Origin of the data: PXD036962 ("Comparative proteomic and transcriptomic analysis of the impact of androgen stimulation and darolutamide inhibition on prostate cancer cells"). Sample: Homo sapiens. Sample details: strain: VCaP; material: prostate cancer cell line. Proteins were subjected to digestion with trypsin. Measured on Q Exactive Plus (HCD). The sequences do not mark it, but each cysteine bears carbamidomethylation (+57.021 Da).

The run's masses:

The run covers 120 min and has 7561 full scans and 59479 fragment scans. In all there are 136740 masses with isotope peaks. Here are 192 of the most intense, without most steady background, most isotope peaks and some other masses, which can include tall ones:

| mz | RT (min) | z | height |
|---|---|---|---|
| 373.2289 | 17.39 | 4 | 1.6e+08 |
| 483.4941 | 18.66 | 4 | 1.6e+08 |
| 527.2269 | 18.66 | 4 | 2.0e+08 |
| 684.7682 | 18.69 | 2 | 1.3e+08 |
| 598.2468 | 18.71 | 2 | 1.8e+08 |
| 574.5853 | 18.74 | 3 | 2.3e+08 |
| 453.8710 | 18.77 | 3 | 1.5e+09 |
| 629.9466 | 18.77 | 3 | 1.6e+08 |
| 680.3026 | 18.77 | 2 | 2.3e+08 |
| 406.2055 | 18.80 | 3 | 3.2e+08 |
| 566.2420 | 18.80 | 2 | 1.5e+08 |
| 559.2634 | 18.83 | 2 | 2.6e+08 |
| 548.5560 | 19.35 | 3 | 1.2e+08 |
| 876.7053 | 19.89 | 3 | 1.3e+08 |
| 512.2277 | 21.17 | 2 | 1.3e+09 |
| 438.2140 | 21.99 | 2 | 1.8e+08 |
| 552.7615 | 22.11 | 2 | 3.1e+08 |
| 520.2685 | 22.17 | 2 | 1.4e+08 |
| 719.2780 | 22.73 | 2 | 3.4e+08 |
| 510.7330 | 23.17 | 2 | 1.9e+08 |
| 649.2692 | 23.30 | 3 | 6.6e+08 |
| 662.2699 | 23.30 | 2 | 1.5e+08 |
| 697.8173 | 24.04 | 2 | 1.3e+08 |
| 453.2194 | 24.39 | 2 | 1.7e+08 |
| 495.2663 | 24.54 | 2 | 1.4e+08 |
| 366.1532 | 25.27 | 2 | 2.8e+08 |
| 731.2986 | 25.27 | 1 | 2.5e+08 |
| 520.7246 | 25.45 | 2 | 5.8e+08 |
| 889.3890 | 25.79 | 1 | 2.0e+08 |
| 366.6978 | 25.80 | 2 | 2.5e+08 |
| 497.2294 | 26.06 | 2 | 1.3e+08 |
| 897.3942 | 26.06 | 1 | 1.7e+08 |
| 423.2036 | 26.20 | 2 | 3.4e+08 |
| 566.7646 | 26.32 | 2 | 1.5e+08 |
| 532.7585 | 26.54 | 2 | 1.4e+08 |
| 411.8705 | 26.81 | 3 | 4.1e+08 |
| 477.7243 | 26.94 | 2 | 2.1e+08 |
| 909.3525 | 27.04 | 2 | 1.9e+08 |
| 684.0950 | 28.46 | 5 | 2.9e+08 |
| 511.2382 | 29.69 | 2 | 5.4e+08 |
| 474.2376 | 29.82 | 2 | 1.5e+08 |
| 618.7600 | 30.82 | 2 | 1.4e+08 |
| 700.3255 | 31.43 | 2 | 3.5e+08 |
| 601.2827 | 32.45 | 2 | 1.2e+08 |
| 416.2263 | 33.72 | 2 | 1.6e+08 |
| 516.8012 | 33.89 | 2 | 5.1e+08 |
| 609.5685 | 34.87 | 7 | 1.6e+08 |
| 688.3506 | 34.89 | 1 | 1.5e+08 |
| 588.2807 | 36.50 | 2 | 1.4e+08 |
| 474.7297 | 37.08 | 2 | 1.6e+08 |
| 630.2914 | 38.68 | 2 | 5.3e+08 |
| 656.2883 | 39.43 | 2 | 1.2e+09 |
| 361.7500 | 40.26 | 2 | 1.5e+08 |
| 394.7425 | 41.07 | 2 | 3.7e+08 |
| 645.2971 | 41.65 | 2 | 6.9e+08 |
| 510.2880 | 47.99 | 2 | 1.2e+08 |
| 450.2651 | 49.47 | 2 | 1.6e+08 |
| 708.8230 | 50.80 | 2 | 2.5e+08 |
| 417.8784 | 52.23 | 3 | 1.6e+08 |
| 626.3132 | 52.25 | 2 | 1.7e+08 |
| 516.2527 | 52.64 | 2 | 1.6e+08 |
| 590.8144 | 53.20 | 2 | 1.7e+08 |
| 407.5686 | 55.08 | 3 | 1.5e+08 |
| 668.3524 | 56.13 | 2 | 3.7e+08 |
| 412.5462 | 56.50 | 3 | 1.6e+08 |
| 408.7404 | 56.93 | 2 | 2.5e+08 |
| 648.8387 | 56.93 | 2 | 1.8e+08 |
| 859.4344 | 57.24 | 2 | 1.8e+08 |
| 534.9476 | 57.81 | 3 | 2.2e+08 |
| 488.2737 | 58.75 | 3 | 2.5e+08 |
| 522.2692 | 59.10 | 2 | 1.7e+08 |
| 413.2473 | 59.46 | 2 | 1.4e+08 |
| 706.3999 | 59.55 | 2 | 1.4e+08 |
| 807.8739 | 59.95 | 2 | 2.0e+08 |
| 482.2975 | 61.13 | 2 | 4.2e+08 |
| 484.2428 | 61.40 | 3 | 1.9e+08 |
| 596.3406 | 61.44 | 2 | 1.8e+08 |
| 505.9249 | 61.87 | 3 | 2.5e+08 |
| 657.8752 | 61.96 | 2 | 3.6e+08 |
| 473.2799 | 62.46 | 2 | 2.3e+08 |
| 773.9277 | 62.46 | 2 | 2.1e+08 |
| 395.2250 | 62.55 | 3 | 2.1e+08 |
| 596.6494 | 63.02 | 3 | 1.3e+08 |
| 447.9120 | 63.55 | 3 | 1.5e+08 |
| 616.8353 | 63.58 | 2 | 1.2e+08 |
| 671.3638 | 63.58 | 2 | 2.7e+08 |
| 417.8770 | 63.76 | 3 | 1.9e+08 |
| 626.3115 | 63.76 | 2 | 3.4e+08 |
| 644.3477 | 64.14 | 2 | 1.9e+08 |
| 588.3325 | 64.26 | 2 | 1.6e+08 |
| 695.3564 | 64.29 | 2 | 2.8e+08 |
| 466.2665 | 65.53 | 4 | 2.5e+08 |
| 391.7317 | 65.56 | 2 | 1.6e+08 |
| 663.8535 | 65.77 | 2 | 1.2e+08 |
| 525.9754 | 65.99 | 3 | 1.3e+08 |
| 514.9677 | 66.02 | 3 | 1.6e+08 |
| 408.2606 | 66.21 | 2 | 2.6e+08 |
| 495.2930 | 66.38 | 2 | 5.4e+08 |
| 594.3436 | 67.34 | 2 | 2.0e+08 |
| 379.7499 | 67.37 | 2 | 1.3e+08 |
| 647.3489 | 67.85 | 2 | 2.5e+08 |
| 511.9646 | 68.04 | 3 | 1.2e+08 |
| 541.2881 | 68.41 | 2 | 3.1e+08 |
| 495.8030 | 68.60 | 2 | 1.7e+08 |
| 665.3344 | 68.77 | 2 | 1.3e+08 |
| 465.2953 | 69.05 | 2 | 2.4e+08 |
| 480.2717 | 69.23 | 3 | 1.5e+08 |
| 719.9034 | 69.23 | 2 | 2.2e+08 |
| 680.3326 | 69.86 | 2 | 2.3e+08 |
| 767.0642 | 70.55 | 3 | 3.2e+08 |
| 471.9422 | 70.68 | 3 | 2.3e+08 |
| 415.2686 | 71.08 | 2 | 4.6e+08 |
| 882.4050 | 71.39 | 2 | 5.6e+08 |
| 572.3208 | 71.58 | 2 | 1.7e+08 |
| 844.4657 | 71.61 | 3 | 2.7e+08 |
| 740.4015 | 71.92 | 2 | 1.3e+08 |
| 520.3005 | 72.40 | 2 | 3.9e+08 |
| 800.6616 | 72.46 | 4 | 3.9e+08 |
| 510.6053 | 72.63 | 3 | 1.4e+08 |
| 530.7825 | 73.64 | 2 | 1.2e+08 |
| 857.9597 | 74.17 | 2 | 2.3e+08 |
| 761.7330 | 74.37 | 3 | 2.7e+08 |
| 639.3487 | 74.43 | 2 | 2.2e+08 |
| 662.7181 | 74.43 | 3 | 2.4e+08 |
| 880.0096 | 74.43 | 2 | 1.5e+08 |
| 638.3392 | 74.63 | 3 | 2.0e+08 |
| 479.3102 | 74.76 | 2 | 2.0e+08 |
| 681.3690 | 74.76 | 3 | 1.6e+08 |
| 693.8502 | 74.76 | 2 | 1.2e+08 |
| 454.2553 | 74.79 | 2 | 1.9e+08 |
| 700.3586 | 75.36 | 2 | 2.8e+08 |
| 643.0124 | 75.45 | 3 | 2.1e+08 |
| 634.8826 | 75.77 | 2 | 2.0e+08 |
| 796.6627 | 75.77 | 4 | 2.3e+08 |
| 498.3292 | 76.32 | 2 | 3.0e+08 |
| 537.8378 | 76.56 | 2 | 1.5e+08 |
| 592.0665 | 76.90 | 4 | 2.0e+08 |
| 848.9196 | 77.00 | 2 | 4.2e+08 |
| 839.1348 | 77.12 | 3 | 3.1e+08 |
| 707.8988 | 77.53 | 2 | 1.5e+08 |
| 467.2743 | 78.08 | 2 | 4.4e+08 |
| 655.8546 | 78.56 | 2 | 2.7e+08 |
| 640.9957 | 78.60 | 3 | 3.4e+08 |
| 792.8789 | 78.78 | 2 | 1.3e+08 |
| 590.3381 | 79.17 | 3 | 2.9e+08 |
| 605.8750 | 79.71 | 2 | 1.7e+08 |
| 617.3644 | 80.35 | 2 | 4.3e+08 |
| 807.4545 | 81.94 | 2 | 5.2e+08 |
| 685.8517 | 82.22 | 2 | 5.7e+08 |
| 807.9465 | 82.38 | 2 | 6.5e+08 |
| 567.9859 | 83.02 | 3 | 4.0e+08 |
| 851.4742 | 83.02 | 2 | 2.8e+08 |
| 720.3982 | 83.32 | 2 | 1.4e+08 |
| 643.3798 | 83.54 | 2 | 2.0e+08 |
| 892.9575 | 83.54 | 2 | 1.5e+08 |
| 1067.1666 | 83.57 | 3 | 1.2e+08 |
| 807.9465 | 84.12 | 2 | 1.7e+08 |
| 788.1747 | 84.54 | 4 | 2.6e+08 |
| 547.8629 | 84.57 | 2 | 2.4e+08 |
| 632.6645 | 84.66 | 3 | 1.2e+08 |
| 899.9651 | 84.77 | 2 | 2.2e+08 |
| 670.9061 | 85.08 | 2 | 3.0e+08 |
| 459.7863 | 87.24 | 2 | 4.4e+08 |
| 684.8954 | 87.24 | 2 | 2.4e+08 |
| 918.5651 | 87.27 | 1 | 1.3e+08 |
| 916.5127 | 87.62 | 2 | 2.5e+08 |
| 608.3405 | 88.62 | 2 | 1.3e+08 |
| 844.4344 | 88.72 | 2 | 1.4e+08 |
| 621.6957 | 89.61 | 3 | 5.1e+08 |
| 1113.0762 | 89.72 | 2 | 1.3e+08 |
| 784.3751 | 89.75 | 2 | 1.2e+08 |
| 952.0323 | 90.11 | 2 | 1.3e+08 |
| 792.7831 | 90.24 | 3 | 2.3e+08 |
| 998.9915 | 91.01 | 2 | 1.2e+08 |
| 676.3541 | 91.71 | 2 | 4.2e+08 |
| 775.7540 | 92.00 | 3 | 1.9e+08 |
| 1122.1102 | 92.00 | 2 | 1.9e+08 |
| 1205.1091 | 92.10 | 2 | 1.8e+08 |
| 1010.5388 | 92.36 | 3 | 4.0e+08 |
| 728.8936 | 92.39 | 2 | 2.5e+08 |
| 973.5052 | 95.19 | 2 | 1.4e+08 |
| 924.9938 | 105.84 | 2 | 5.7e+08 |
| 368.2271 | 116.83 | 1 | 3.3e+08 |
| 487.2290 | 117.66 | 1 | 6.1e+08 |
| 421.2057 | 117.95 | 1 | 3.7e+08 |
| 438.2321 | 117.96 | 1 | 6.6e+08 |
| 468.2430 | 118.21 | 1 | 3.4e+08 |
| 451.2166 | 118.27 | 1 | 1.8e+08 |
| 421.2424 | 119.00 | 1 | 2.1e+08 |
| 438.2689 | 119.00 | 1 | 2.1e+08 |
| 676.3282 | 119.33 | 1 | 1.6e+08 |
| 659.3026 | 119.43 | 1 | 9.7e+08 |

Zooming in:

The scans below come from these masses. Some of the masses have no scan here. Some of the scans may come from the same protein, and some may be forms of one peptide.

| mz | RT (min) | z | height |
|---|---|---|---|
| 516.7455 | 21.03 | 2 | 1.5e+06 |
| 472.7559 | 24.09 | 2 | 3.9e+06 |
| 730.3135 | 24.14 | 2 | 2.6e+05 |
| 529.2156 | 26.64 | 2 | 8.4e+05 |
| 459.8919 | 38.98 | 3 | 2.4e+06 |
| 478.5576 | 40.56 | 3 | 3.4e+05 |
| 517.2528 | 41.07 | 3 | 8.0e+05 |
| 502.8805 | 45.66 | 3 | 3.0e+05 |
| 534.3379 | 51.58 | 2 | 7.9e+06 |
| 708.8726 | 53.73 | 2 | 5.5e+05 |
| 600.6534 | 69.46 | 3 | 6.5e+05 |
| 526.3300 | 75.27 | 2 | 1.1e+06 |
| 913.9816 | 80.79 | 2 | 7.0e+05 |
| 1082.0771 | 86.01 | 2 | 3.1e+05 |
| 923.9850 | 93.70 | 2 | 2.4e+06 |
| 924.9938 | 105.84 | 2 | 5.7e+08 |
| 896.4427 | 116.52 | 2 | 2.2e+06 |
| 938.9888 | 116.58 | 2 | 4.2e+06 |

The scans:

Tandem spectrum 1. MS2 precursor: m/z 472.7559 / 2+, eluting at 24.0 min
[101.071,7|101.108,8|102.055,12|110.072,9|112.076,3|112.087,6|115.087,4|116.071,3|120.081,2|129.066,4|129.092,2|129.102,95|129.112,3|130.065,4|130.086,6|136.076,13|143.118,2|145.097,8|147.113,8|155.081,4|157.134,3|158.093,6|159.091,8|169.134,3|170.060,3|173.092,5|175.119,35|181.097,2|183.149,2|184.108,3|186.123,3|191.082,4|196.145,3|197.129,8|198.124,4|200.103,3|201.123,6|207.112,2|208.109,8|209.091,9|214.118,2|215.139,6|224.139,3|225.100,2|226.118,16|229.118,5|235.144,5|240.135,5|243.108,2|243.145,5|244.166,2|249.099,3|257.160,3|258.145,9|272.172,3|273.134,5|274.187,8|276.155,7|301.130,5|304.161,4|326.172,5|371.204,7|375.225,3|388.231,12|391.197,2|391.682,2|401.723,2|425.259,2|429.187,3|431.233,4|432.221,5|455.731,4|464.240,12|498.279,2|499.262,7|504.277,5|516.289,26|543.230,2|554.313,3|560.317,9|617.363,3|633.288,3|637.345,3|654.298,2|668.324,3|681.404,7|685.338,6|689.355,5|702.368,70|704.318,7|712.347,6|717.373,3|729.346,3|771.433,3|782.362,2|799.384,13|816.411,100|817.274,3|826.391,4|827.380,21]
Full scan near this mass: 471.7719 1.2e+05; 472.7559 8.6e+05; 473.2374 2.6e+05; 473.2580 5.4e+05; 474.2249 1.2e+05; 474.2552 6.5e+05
Plausible peptides:
* KNWQNVR, 99%
Source protein: Large ribosomal subunit protein uL1 (RPL10A, P62906)
What each peak is: 101.071 imm. Q, 101.108 a1, 112.087 imm. R-NH3, 129.112 imm. R, 158.093 y1-NH3, 159.091 imm. W, 175.119 y1, 186.123 int(NV-CO), 214.118 int(NV), 226.118 b2-NH3, 243.108 int(QN), 243.145 b2, 257.160 y2-NH3, 273.134 int(NW-CO), 274.187 y2, 301.130 int(NW), 371.204 y3-NH3, 388.231 y3, 429.187 int(NWQ), 464.240 parent-NH3 2+, 498.279 y4-H2O, 499.262 y4-NH3, 516.289 y4, 543.230 int(NWQN), 654.298 b5-NH3, 685.338 y5-NH3, 702.368 y5, 799.384 y6-NH3, 816.411 y6

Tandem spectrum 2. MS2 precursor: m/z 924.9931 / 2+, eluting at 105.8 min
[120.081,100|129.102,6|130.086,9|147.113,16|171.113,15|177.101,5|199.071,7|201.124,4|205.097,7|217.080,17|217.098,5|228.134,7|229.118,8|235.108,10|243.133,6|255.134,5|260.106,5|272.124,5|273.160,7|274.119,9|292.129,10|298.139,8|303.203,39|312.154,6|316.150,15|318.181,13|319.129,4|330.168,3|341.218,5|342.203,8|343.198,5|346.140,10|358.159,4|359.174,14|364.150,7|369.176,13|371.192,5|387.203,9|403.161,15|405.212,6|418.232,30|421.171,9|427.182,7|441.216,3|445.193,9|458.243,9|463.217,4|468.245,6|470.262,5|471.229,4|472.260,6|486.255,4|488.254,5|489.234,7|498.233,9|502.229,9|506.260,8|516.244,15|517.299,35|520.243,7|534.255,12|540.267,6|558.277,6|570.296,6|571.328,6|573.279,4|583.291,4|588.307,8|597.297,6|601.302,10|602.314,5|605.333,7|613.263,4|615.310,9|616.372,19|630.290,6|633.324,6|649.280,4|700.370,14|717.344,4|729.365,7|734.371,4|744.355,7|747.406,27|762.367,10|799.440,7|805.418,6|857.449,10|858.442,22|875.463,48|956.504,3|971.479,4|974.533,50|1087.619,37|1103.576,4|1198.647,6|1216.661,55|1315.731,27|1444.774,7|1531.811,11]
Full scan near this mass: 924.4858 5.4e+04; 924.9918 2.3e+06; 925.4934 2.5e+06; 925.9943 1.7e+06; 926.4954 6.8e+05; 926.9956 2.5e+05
Plausible peptides:
* LGFSEVELVQMVVDGVK, 99%
Source protein: Creatine kinase B-type (CKB, P12277)
What each peak is: 120.081 imm. F, 129.102 y1-H2O, 130.086 y1-NH3, 147.113 y1, 171.113 b2, 177.101 int(GF-CO), 199.071 int(SE-H2O), 201.124 int(EV-CO), 205.097 int(GF), 217.080 int(SE), 217.098 int(FS-H2O), 228.134 int(VQ), 229.118 int(EV), 235.108 int(FS), 243.133 int(EL), 260.106 int(QM), 272.124 int(VDG), 274.119 int(GFS-H2O), 292.129 int(GFS), 298.139 int(SEV-H2O), 303.203 y3, 316.150 int(SEV), 318.181 b3, 341.218 int(LVQ), 342.203 int(VEL), 346.140 int(FSE-H2O), 358.159 int(EVE), 359.174 int(VQM), 364.150 int(FSE), 371.192 int(VVDG), 387.203 b4-H2O, 405.212 b4, 418.232 y4, 421.171 int(GFSE), 445.193 int(SEVE), 458.243 int(VQMV), 463.217 int(FSEV), 470.262 int(ELVQ), 472.260 int(LVQM), 506.260 a5, 516.244 b5-H2O, 517.299 y5, 534.255 b5, 605.333 a6, 615.310 b6-H2O, 616.372 y6, 633.324 b6, 734.371 a7, 744.355 b7-H2O, 747.406 y7, 762.367 b7, 857.449 b8-H2O, 858.442 y8-NH3, 956.504 b9-H2O, 1087.619 y10, 1198.647 y11-H2O, 1216.661 y11, 1315.731 y12, 1444.774 y13, 1531.811 y14

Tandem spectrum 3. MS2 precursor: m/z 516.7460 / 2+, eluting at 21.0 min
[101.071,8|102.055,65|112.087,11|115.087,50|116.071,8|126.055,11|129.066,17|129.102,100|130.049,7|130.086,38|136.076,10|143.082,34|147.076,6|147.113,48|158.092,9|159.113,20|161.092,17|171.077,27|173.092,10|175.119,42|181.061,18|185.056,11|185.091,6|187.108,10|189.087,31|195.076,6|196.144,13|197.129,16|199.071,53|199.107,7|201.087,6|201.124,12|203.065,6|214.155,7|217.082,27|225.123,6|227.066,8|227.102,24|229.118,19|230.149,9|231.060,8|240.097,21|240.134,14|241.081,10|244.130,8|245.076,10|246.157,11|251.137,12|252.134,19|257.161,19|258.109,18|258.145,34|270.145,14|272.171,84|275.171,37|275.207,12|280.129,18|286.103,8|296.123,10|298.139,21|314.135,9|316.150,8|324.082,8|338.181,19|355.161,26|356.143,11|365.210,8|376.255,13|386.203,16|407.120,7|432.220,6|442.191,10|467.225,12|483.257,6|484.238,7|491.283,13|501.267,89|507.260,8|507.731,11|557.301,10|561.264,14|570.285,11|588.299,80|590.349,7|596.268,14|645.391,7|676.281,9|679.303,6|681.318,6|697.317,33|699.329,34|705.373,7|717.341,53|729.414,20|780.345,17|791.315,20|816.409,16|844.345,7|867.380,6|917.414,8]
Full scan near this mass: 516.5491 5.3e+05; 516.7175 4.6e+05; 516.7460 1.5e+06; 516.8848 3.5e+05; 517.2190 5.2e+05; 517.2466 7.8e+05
Plausible peptides:
* ESVESPEQK, 99%
Source protein: Glutathione hydrolase 1 proenzyme (GGT1, P19440)
What each peak is: 101.071 imm. Q, 102.055 a1, 129.102 y1-H2O, 130.086 y1-NH3, 147.113 y1, 189.087 a2, 199.071 b2-H2O, 217.082 b2, 251.137 y4 2+, 257.161 y2-H2O, 258.145 y2-NH3, 275.171 y2, 296.123 int(ESP-H2O), 298.139 b3-H2O, 314.135 int(ESP), 316.150 b3, 355.161 int(PEQ), 386.203 y3-H2O, 442.191 int(SPEQ), 483.257 y4-H2O, 484.238 y4-NH3, 501.267 y4, 570.285 y5-H2O, 588.299 y5, 699.329 y6-H2O, 717.341 y6, 816.409 y7
Likely co-fragmented peptide: TSM[Oxidation]TEEYR/2 at m/z 516.72, with 175.119 y1, 338.181 y2, 467.225 y3, 596.268 y4, 697.317 y5, 844.345 y6

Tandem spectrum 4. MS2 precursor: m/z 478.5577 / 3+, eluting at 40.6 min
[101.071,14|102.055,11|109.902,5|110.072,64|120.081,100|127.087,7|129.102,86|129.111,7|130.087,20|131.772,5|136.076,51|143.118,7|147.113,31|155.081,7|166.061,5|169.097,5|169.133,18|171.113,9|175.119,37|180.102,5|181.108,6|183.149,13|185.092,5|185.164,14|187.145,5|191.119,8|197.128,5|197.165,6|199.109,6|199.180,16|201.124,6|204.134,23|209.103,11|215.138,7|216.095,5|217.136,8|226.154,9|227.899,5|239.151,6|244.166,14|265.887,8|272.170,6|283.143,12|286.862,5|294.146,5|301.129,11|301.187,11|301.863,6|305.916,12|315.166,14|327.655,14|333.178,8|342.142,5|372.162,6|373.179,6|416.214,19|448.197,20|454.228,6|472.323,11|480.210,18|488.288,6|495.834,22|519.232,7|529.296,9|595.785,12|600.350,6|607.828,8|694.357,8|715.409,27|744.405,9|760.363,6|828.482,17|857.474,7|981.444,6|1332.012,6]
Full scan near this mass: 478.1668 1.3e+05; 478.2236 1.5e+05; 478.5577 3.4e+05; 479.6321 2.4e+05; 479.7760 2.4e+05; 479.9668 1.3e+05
Plausible peptides:
* FYHAYGTLM[Oxidation]EGK with an M+1 precursor, 99%
Source protein: Tetratricopeptide repeat protein 21B (TTC21B, Q7Z4L5)
What each peak is: 102.055 imm. E, 110.072 imm. H, 120.081 imm. F, 129.102 y1-H2O, 130.087 y1-NH3, 136.076 imm. Y, 147.113 y1, 204.134 y2, 283.143 a2, 315.166 y3-H2O, 333.178 y3, 416.214 y4-CH4SO, 448.197 b3, 480.210 y4, 519.232 b4, 529.296 y5-CH4SO, 694.357 y6

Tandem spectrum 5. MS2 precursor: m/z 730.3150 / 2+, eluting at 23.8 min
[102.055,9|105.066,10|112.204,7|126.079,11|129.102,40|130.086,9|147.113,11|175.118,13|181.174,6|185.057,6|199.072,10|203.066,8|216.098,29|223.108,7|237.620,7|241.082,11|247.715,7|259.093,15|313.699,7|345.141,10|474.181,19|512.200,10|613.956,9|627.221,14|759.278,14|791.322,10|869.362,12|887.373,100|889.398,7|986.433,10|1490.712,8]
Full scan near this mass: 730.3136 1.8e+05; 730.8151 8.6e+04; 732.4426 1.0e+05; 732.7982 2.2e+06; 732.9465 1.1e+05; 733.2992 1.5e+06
Plausible peptides:
* SQEEVPPDSDDNK, 90%
Source protein: Inverted formin-2 (INF2, Q27J81)
What each peak is: 102.055 imm. E, 129.102 y1-H2O, 130.086 y1-NH3, 147.113 y1, 185.057 int(DS-H2O), 199.072 b2-NH3, 203.066 int(DS), 216.098 b2, 241.082 int(EE-H2O), 259.093 int(EE), 345.141 b3, 474.181 b4, 512.200 int(PPDSD), 627.221 int(PPDSDD), 869.362 y8-H2O, 887.373 y8, 986.433 y9

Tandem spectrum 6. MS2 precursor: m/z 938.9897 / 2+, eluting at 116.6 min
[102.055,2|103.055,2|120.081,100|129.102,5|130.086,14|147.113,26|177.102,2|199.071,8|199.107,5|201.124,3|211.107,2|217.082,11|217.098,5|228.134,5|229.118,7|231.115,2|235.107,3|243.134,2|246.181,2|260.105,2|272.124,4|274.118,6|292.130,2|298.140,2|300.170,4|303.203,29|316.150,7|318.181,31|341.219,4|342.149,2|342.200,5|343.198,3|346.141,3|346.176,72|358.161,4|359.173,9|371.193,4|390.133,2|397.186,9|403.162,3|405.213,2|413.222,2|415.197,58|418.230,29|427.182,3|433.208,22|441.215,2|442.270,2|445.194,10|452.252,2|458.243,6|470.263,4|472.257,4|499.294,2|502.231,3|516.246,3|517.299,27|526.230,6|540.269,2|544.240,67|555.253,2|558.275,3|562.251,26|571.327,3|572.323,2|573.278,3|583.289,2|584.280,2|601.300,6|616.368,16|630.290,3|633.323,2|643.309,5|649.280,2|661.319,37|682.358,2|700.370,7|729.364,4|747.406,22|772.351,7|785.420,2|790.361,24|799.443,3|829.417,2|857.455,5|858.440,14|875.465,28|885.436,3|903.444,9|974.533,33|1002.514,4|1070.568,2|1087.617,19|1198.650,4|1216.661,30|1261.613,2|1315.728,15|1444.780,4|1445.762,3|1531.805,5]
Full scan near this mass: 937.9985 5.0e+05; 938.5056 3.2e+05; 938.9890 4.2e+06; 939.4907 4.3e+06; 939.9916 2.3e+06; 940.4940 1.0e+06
Compared with scan 2, the neutral mass is about 27.99 Da heavier. Recurring here: that scan's y5, y6, y7, y10, y11, y12, y13 and y14. Shifted by that mass: scan 2's b2 to 199.107, b3 to 346.176, b4 to 433.208, b5 to 562.251, b6 to 661.319.
Plausible peptides:
* [Formyl]-LGFSEVELVQMVVDGVK, 90%
Source protein: Creatine kinase B-type (CKB, P12277)
What each peak is: 102.055 imm. E, 120.081 imm. F, 129.102 y1-H2O, 130.086 y1-NH3, 147.113 y1, 199.071 int(SE-H2O), 199.107 b2, 201.124 int(EV-CO), 211.107 int(EV-H2O), 217.082 int(SE), 217.098 int(FS-H2O), 228.134 int(VQ), 229.118 int(EV), 231.115 int(MV), 235.107 int(FS), 243.134 int(EL), 246.181 y2, 260.105 int(QM), 272.124 int(VDG), 274.118 int(GFS-H2O), 292.130 int(GFS), 298.140 int(SEV-H2O), 303.203 y3, 316.150 int(SEV), 318.181 a3, 341.219 int(LVQ), 342.200 int(VEL), 346.176 b3, 358.161 int(EVE), 359.173 int(VQM), 371.193 int(VVDG), 405.213 a4, 415.197 b4-H2O, 418.230 y4, 433.208 b4, 445.194 int(SEVE), 458.243 int(VQMV), 470.263 int(ELVQ), 472.257 int(LVQM), 517.299 y5, 544.240 b5-H2O, 562.251 b5, 616.368 y6, 633.323 a6, 643.309 b6-H2O, 661.319 b6, 747.406 y7, 772.351 b7-H2O, 790.361 b7, 857.455 y8-H2O, 858.440 y8-NH3, 875.465 y8, 885.436 b8-H2O, 903.444 b8, 974.533 y9, 1002.514 b9, 1087.617 y10, 1198.650 y11-H2O, 1216.661 y11, 1261.613 b11, 1315.728 y12, 1444.780 y13, 1531.805 y14

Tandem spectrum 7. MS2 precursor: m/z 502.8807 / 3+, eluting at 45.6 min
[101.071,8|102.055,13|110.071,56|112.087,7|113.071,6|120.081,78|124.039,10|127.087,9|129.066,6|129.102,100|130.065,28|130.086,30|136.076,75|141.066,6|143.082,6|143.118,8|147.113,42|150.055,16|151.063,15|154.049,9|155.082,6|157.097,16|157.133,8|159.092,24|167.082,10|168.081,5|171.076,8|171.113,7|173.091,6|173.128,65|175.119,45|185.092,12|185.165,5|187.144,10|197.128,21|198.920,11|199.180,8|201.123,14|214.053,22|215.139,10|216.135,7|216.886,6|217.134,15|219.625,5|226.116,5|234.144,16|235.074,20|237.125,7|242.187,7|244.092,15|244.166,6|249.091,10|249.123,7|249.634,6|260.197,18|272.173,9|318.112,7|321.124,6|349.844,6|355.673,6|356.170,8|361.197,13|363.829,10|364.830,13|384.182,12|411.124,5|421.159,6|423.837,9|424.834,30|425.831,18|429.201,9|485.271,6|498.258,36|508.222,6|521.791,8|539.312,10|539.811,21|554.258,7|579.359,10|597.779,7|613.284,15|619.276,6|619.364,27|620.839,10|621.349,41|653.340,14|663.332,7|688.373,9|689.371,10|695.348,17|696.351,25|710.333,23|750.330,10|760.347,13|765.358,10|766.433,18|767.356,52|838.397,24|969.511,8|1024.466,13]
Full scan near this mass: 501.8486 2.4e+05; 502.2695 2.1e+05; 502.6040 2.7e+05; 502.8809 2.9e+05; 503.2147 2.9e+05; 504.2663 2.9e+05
Plausible peptides:
* TM[Oxidation]SM[Oxidation]WAGPDHWR, 99%
Source protein: Condensin complex subunit 2 (NCAPH, Q15003)
What each peak is: 110.071 imm. H, 112.087 imm. R-NH3, 159.092 imm. W, 175.119 y1, 185.092 b2-CH4SO, 249.091 b2, 249.634 y3 2+, 318.112 b3-H2O, 355.673 y5 2+, 361.197 y2, 384.182 y6 2+, 498.258 y3, 613.284 y4, 710.333 y5, 750.330 y6-NH3, 767.356 y6, 838.397 y7, 1024.466 y8

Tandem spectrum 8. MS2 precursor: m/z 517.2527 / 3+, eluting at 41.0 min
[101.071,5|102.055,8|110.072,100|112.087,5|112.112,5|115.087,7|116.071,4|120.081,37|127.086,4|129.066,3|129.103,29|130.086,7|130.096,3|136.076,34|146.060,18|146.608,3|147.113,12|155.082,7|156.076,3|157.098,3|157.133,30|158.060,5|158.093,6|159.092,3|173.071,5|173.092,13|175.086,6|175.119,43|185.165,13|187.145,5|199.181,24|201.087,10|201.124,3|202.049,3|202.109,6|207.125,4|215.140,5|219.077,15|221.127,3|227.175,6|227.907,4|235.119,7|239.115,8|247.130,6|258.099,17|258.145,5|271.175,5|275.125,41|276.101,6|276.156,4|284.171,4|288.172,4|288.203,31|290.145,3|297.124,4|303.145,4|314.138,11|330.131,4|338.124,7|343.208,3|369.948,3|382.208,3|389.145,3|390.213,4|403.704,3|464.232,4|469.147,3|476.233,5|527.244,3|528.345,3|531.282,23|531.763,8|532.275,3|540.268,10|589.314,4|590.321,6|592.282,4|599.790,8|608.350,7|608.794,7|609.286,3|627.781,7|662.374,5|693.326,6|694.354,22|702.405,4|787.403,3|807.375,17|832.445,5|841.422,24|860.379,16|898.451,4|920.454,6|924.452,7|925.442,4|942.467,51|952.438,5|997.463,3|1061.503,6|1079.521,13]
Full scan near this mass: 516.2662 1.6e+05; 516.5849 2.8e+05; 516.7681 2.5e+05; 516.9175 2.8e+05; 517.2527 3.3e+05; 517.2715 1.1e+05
Plausible peptides: unknown

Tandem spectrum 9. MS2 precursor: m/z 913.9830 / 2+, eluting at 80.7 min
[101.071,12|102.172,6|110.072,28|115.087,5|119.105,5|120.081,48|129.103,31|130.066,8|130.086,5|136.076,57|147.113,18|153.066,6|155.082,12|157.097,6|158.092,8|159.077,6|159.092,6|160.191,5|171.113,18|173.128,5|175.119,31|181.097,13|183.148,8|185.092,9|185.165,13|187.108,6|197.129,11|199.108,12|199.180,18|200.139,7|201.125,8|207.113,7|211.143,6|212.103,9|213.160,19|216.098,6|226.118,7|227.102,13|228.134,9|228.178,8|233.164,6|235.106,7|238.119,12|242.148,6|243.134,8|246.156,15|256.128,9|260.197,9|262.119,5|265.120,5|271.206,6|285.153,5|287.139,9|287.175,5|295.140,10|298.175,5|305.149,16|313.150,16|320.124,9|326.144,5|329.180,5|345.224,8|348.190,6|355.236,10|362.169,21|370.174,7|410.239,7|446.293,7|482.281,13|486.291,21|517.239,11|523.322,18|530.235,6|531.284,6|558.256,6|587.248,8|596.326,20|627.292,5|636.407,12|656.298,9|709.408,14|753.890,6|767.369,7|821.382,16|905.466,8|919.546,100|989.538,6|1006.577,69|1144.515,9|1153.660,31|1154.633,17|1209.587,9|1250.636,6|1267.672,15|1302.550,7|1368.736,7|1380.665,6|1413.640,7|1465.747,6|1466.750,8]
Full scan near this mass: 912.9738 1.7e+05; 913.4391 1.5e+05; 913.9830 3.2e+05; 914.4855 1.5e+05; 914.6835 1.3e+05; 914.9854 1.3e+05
Plausible peptides:
* [Formyl]-LYGPTNFSPIINHVAR, 85%
Source protein: Copine-3 (CPNE3, O75131)
What each peak is: 110.072 imm. H, 120.081 imm. F, 136.076 imm. Y, 155.082 int(GP), 157.097 int(SP-CO), 158.092 y1-NH3, 171.113 int(VA), 175.119 y1, 181.097 int(PT-H2O), 183.148 int(PI-CO), 185.092 int(SP), 199.108 int(PT), 200.139 int(IN-CO), 207.113 int(FS-CO), 211.143 int(PI), 216.098 int(TN), 228.134 int(IN), 235.106 int(FS), 238.119 int(GPT-H2O), 246.156 y2, 256.128 int(GPT), 262.119 int(NF), 287.139 b2-H2O, 295.140 int(PTN-H2O), 298.175 int(SPI), 305.149 b2, 313.150 int(PTN), 345.224 y3, 362.169 b3, 370.174 int(GPTN), 482.281 y4, 596.326 y5, 656.298 b6-H2O, 709.408 y6, 821.382 b7, 905.466 parent-NH3 2+, 919.546 y8, 1006.577 y9, 1368.736 y12

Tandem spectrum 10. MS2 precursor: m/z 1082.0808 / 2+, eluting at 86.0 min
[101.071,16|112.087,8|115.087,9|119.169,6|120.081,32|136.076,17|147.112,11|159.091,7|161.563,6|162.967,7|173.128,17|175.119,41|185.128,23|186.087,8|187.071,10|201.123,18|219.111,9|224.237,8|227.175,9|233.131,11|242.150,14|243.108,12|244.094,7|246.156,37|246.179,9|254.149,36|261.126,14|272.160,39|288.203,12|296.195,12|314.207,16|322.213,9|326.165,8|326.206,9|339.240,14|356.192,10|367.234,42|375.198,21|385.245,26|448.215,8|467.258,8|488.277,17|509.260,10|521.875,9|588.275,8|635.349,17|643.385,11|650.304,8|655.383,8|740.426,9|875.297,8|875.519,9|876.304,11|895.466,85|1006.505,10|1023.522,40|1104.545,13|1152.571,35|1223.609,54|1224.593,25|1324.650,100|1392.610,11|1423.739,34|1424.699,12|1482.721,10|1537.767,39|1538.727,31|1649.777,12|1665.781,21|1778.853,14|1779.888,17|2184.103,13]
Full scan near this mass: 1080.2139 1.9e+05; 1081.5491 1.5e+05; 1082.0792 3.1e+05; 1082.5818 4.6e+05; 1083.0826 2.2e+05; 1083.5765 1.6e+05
Plausible peptides:
* ALSILQNVTAEQPYFIEAR, 99%
Source protein: Tetratricopeptide repeat protein 21B (TTC21B, Q7Z4L5)
What each peak is: 101.071 imm. Q, 112.087 imm. R-NH3, 120.081 imm. F, 136.076 imm. Y, 173.128 int(LS-CO), 175.119 y1, 185.128 b2, 201.123 int(LS), 227.175 int(IL), 242.150 int(LQ), 243.108 int(QN), 246.156 y2, 254.149 b3-H2O, 272.160 b3, 296.195 int(LSI-H2O), 314.207 int(LSI), 356.192 int(LQN), 367.234 b4-H2O, 375.198 y3, 385.245 b4, 488.277 y4, 635.349 y5, 740.426 b7, 895.466 y7, 1006.505 y8-NH3, 1023.522 y8, 1152.571 y9, 1223.609 y10, 1324.650 y11, 1423.739 y12, 1537.767 y13

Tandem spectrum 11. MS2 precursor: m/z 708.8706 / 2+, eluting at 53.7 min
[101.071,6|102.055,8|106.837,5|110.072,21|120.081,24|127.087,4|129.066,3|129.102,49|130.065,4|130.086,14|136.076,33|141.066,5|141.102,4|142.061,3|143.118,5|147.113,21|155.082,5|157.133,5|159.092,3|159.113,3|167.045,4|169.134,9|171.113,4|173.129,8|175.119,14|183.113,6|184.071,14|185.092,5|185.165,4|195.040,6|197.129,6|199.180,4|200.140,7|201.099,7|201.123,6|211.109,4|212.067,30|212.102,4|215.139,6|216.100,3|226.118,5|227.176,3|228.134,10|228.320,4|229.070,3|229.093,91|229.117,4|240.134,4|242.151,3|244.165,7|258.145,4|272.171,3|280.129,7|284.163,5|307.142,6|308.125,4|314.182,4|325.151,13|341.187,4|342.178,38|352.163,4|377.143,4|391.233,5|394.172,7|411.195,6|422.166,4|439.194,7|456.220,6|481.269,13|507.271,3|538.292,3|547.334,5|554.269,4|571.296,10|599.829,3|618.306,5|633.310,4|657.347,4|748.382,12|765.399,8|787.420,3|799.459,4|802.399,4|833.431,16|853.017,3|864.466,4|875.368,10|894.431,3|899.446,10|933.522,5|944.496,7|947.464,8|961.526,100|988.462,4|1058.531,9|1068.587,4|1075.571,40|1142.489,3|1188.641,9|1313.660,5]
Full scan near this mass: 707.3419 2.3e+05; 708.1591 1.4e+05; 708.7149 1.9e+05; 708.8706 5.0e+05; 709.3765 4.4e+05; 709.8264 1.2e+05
Plausible peptides:
* NNLNPVW[Dioxidation]RPFK, 90%
Source protein: Copine-3 (CPNE3, O75131)
What each peak is: 120.081 imm. F, 129.102 y1-H2O, 130.086 y1-NH3, 147.113 y1, 159.092 imm. W, 169.134 int(PV-CO), 197.129 int(PV), 200.140 int(NL-CO), 201.099 a2, 212.067 b2-NH3, 212.102 int(NP), 228.134 int(NL), 229.093 b2, 314.182 a3, 325.151 b3-NH3, 342.178 b3, 391.233 y3, 439.194 b4-NH3, 456.220 b4, 481.269 y7 2+, 538.292 y8 2+, 547.334 y4, 571.296 int(PVW[Dioxidation]R), 748.382 y5-NH3, 765.399 y5, 864.466 y6, 944.496 y7-NH3, 961.526 y7, 1058.531 y8-NH3, 1075.571 y8, 1188.641 y9

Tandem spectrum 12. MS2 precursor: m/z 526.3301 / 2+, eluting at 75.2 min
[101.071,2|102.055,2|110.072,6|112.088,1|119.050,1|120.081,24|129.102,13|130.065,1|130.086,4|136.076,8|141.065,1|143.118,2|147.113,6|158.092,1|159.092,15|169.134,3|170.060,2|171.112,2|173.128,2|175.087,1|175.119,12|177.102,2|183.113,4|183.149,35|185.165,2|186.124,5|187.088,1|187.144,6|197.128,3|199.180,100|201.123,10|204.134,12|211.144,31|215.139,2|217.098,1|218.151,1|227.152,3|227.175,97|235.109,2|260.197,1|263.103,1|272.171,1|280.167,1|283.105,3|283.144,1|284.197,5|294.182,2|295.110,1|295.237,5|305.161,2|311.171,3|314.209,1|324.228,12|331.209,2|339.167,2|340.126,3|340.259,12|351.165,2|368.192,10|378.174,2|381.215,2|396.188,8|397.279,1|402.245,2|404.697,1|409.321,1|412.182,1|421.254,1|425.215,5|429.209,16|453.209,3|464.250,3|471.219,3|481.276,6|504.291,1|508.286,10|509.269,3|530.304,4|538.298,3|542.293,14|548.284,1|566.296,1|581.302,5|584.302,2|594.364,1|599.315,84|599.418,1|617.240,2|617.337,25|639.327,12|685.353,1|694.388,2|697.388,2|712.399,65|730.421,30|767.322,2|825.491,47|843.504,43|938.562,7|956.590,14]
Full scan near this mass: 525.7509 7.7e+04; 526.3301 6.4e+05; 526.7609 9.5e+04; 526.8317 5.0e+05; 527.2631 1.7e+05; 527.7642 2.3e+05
Plausible peptides: no reliable match

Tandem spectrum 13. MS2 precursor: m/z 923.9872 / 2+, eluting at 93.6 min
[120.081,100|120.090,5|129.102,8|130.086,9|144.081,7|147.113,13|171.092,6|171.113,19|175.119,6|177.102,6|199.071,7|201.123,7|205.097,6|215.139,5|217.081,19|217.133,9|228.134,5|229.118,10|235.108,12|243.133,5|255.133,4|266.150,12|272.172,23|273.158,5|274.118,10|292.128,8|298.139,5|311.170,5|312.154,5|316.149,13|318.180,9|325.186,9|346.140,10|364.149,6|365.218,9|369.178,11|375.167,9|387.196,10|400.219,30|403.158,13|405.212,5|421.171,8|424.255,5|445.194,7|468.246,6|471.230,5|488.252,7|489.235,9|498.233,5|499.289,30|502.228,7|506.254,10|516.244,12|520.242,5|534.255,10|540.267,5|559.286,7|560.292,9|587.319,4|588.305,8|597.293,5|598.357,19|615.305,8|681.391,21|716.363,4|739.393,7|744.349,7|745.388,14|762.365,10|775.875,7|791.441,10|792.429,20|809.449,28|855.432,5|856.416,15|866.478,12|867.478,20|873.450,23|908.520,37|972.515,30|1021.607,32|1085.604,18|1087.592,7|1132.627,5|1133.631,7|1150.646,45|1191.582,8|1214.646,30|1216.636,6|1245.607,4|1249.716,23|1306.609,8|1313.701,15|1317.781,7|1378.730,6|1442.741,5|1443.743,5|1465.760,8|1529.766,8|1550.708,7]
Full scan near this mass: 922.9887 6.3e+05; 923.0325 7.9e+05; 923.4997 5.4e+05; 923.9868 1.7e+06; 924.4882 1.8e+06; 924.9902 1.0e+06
Relative to scan 2, the neutral mass is about 2.01 Da lighter. The peaks in common include scan 2's b2, b3, b4, b5, b7 and y1. Moved by the same mass: that scan's y7 to 745.388, y10 to 1085.604, y11 to 1214.646, y12 to 1313.701, y13 to 1442.741.
Plausible peptides:
* LGFSEVELVQM[Oxidation]VVD[Dehydrated]GVK, 85%
Source protein: Creatine kinase B-type (CKB, P12277)
What each peak is: 120.081 imm. F, 129.102 y1-H2O, 130.086 y1-NH3, 147.113 y1, 171.113 b2, 274.118 int(GFS-H2O), 292.128 int(GFS), 298.139 int(SEV-H2O), 316.149 int(SEV), 318.180 b3, 346.140 int(FSE-H2O), 364.149 int(FSE), 375.167 int(VQM[Oxidation]), 387.196 b4-H2O, 400.219 y4, 405.212 b4, 421.171 int(GFSE), 445.194 int(SEVE), 488.252 int(LVQM[Oxidation]), 499.289 y5, 516.244 b5-H2O, 534.255 b5, 598.357 y6, 615.305 b6-H2O, 681.391 y7-CH4SO, 744.349 b7-H2O, 745.388 y7, 762.365 b7, 809.449 y8-CH4SO, 855.432 y8-H2O, 856.416 y8-NH3, 873.450 y8, 908.520 y9-CH4SO, 972.515 y9, 1021.607 y10-CH4SO, 1085.604 y10, 1150.646 y11-CH4SO, 1214.646 y11, 1249.716 y12-CH4SO, 1313.701 y12, 1442.741 y13, 1443.743 y13 iso1, 1529.766 y14

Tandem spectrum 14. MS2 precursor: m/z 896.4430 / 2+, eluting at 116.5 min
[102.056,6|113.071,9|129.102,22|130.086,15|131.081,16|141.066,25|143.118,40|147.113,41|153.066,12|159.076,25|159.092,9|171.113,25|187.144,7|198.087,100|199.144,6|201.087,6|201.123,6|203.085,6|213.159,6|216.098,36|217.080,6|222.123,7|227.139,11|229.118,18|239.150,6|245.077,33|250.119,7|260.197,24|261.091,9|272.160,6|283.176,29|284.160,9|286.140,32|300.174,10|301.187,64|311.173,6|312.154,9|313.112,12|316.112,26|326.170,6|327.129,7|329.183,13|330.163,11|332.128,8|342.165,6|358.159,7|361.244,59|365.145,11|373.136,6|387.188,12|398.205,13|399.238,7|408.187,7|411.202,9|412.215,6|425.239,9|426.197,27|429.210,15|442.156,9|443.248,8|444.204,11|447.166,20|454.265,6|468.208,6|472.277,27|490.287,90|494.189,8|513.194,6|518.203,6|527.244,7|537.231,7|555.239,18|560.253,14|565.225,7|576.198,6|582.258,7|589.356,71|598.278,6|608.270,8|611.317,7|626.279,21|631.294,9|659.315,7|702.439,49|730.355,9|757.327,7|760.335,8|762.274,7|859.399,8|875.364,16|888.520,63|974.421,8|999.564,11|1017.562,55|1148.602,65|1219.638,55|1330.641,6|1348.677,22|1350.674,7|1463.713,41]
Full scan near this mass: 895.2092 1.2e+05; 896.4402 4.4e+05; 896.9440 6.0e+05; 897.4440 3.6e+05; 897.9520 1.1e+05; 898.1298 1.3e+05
Plausible peptides:
* GTGLDEAMEWLVETLK, 99%
Source protein: ADP-ribosylation factor-like protein 1 (ARL1, P40616)
What each peak is: 102.056 imm. E, 129.102 y1-H2O, 130.086 y1-NH3, 131.081 a2, 141.066 b2-H2O, 143.118 int(GL-CO), 147.113 y1, 159.076 b2, 159.092 imm. W, 171.113 int(GL), 198.087 b3-H2O, 201.087 int(EA), 201.123 int(LD-CO), 203.085 int(AM), 213.159 int(LV), 216.098 b3, 217.080 int(DE-CO), 229.118 int(LD), 245.077 int(DE), 260.197 y2, 261.091 int(ME), 272.160 int(TGL), 286.140 int(GLD), 301.187 a4, 311.173 b4-H2O, 312.154 int(VET-H2O), 316.112 int(DEA), 329.183 b4, 330.163 int(VET), 332.128 int(EAM), 358.159 int(LDE), 361.244 y3, 387.188 int(TGLD), 399.238 int(WLV), 411.202 int(EWL-H2O), 426.197 b5-H2O, 429.210 int(EWL), 443.248 int(LVET), 444.204 b5, 447.166 int(MEW), 472.277 y4-H2O, 490.287 y4, 518.203 int(AMEW), 555.239 b6-H2O, 560.253 int(MEWL), 589.356 y5, 626.279 b7-H2O, 702.439 y6, 888.520 y7, 1017.562 y8, 1148.602 y9, 1219.638 y10, 1348.677 y11, 1463.713 y12

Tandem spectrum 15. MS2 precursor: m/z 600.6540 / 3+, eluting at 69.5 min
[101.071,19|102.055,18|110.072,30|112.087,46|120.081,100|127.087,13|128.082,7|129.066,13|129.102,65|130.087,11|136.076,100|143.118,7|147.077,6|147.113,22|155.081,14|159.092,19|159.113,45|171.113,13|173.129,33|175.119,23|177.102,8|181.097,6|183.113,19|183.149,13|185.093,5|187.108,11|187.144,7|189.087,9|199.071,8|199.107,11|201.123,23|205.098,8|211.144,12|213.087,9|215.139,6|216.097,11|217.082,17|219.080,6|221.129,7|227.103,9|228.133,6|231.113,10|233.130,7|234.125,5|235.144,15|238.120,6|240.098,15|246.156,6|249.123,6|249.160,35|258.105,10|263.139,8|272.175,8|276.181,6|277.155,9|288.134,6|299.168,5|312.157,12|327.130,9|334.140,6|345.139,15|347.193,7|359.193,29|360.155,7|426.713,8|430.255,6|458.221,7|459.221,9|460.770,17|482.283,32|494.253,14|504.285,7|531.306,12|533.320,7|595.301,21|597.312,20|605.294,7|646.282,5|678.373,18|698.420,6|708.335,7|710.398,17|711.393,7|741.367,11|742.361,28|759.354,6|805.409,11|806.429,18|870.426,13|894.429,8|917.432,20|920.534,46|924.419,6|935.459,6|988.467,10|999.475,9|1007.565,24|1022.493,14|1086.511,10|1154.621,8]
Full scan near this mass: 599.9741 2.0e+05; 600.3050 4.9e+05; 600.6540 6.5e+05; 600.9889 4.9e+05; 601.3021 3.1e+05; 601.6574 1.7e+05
Compared with scan 9, the neutral mass is about 27.01 Da lighter. The peaks in common include that scan's y1, y2 and y4.
Plausible peptides:
* LYGPTNFSPIIN[Deamidated]HVAR, 99%
Source protein: Copine-3 (CPNE3, O75131)
What each peak is: 110.072 imm. H, 112.087 imm. R-NH3, 120.081 imm. F, 136.076 imm. Y, 175.119 y1, 233.130 y4-NH3 2+, 246.156 y2, 249.160 a2, 277.155 b2, 347.193 y6-NH3 2+, 460.770 y8 2+, 482.283 y4, 504.285 y9 2+, 597.312 y5, 710.398 y6, 920.534 y8, 1007.565 y9

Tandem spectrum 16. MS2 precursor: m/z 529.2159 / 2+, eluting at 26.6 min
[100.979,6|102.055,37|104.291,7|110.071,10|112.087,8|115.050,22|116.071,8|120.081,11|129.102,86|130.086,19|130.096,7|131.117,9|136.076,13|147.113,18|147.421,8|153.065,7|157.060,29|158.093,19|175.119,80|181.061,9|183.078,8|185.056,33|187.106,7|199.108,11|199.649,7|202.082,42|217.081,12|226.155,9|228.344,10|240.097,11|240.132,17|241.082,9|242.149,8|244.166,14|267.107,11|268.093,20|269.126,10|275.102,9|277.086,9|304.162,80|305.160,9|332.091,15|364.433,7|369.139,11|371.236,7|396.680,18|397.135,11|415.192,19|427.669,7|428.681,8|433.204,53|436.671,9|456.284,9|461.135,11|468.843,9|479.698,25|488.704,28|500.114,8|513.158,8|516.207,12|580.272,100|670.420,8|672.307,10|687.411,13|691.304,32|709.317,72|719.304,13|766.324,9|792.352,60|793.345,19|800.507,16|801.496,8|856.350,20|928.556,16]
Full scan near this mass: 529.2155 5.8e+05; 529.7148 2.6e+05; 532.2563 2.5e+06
Plausible peptides:
* SNM[Oxidation]EFEER, 99%
Source protein: High mobility group protein 20A (HMG20A, Q9NP66)
What each peak is: 102.055 imm. E, 112.087 imm. R-NH3, 120.081 imm. F, 158.093 y1-NH3, 175.119 y1, 185.056 b2-NH3, 202.082 b2, 277.086 int(M[Oxidation]E), 304.162 y2, 332.091 b3-NH3, 396.680 y6-CH4SO 2+, 415.192 y3-H2O, 428.681 y6 2+, 433.204 y3, 461.135 b4-NH3, 580.272 y4, 691.304 y5-H2O, 709.317 y5, 792.352 y6-CH4SO, 856.350 y6

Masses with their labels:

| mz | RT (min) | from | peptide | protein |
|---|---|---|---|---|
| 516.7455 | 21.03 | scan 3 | ESVESPEQK | GGT1 |
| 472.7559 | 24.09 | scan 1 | KNWQNVR | RPL10A |
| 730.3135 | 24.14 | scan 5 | SQEEVPPDSDDNK | INF2 |
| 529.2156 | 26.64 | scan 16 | SNM[Oxidation]EFEER | HMG20A |
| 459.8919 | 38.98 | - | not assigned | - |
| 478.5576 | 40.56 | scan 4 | FYHAYGTLM[Oxidation]EGK with an M+1 precursor | TTC21B |
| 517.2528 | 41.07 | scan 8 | not assigned | - |
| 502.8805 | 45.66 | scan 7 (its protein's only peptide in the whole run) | TM[Oxidation]SM[Oxidation]WAGPDHWR | NCAPH (rests on one peptide) |
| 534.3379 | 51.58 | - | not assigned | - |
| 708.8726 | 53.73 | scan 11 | NNLNPVW[Dioxidation]RPFK | CPNE3 |
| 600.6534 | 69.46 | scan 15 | LYGPTNFSPIIN[Deamidated]HVAR | CPNE3 |
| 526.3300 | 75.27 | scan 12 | not assigned | - |
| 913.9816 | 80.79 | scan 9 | [Formyl]-LYGPTNFSPIINHVAR | CPNE3 |
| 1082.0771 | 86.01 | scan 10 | ALSILQNVTAEQPYFIEAR | TTC21B |
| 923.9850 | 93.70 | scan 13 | LGFSEVELVQM[Oxidation]VVD[Dehydrated]GVK | CKB |
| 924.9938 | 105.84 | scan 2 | LGFSEVELVQMVVDGVK | CKB |
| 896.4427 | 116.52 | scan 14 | GTGLDEAMEWLVETLK | ARL1 |
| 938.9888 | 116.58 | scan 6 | [Formyl]-LGFSEVELVQMVVDGVK | CKB |

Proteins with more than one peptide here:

- Scans 4 and 10: 2 peptides of Tetratricopeptide repeat protein 21B (TTC21B, Q7Z4L5). These scans cover residues 41-52 and 673-691 of its 1316 residues.
- Scans 9, 11 and 15: 2 peptides of Copine-3 (CPNE3, O75131). These scans cover residues 185-195 and 391-406 of its 537 residues.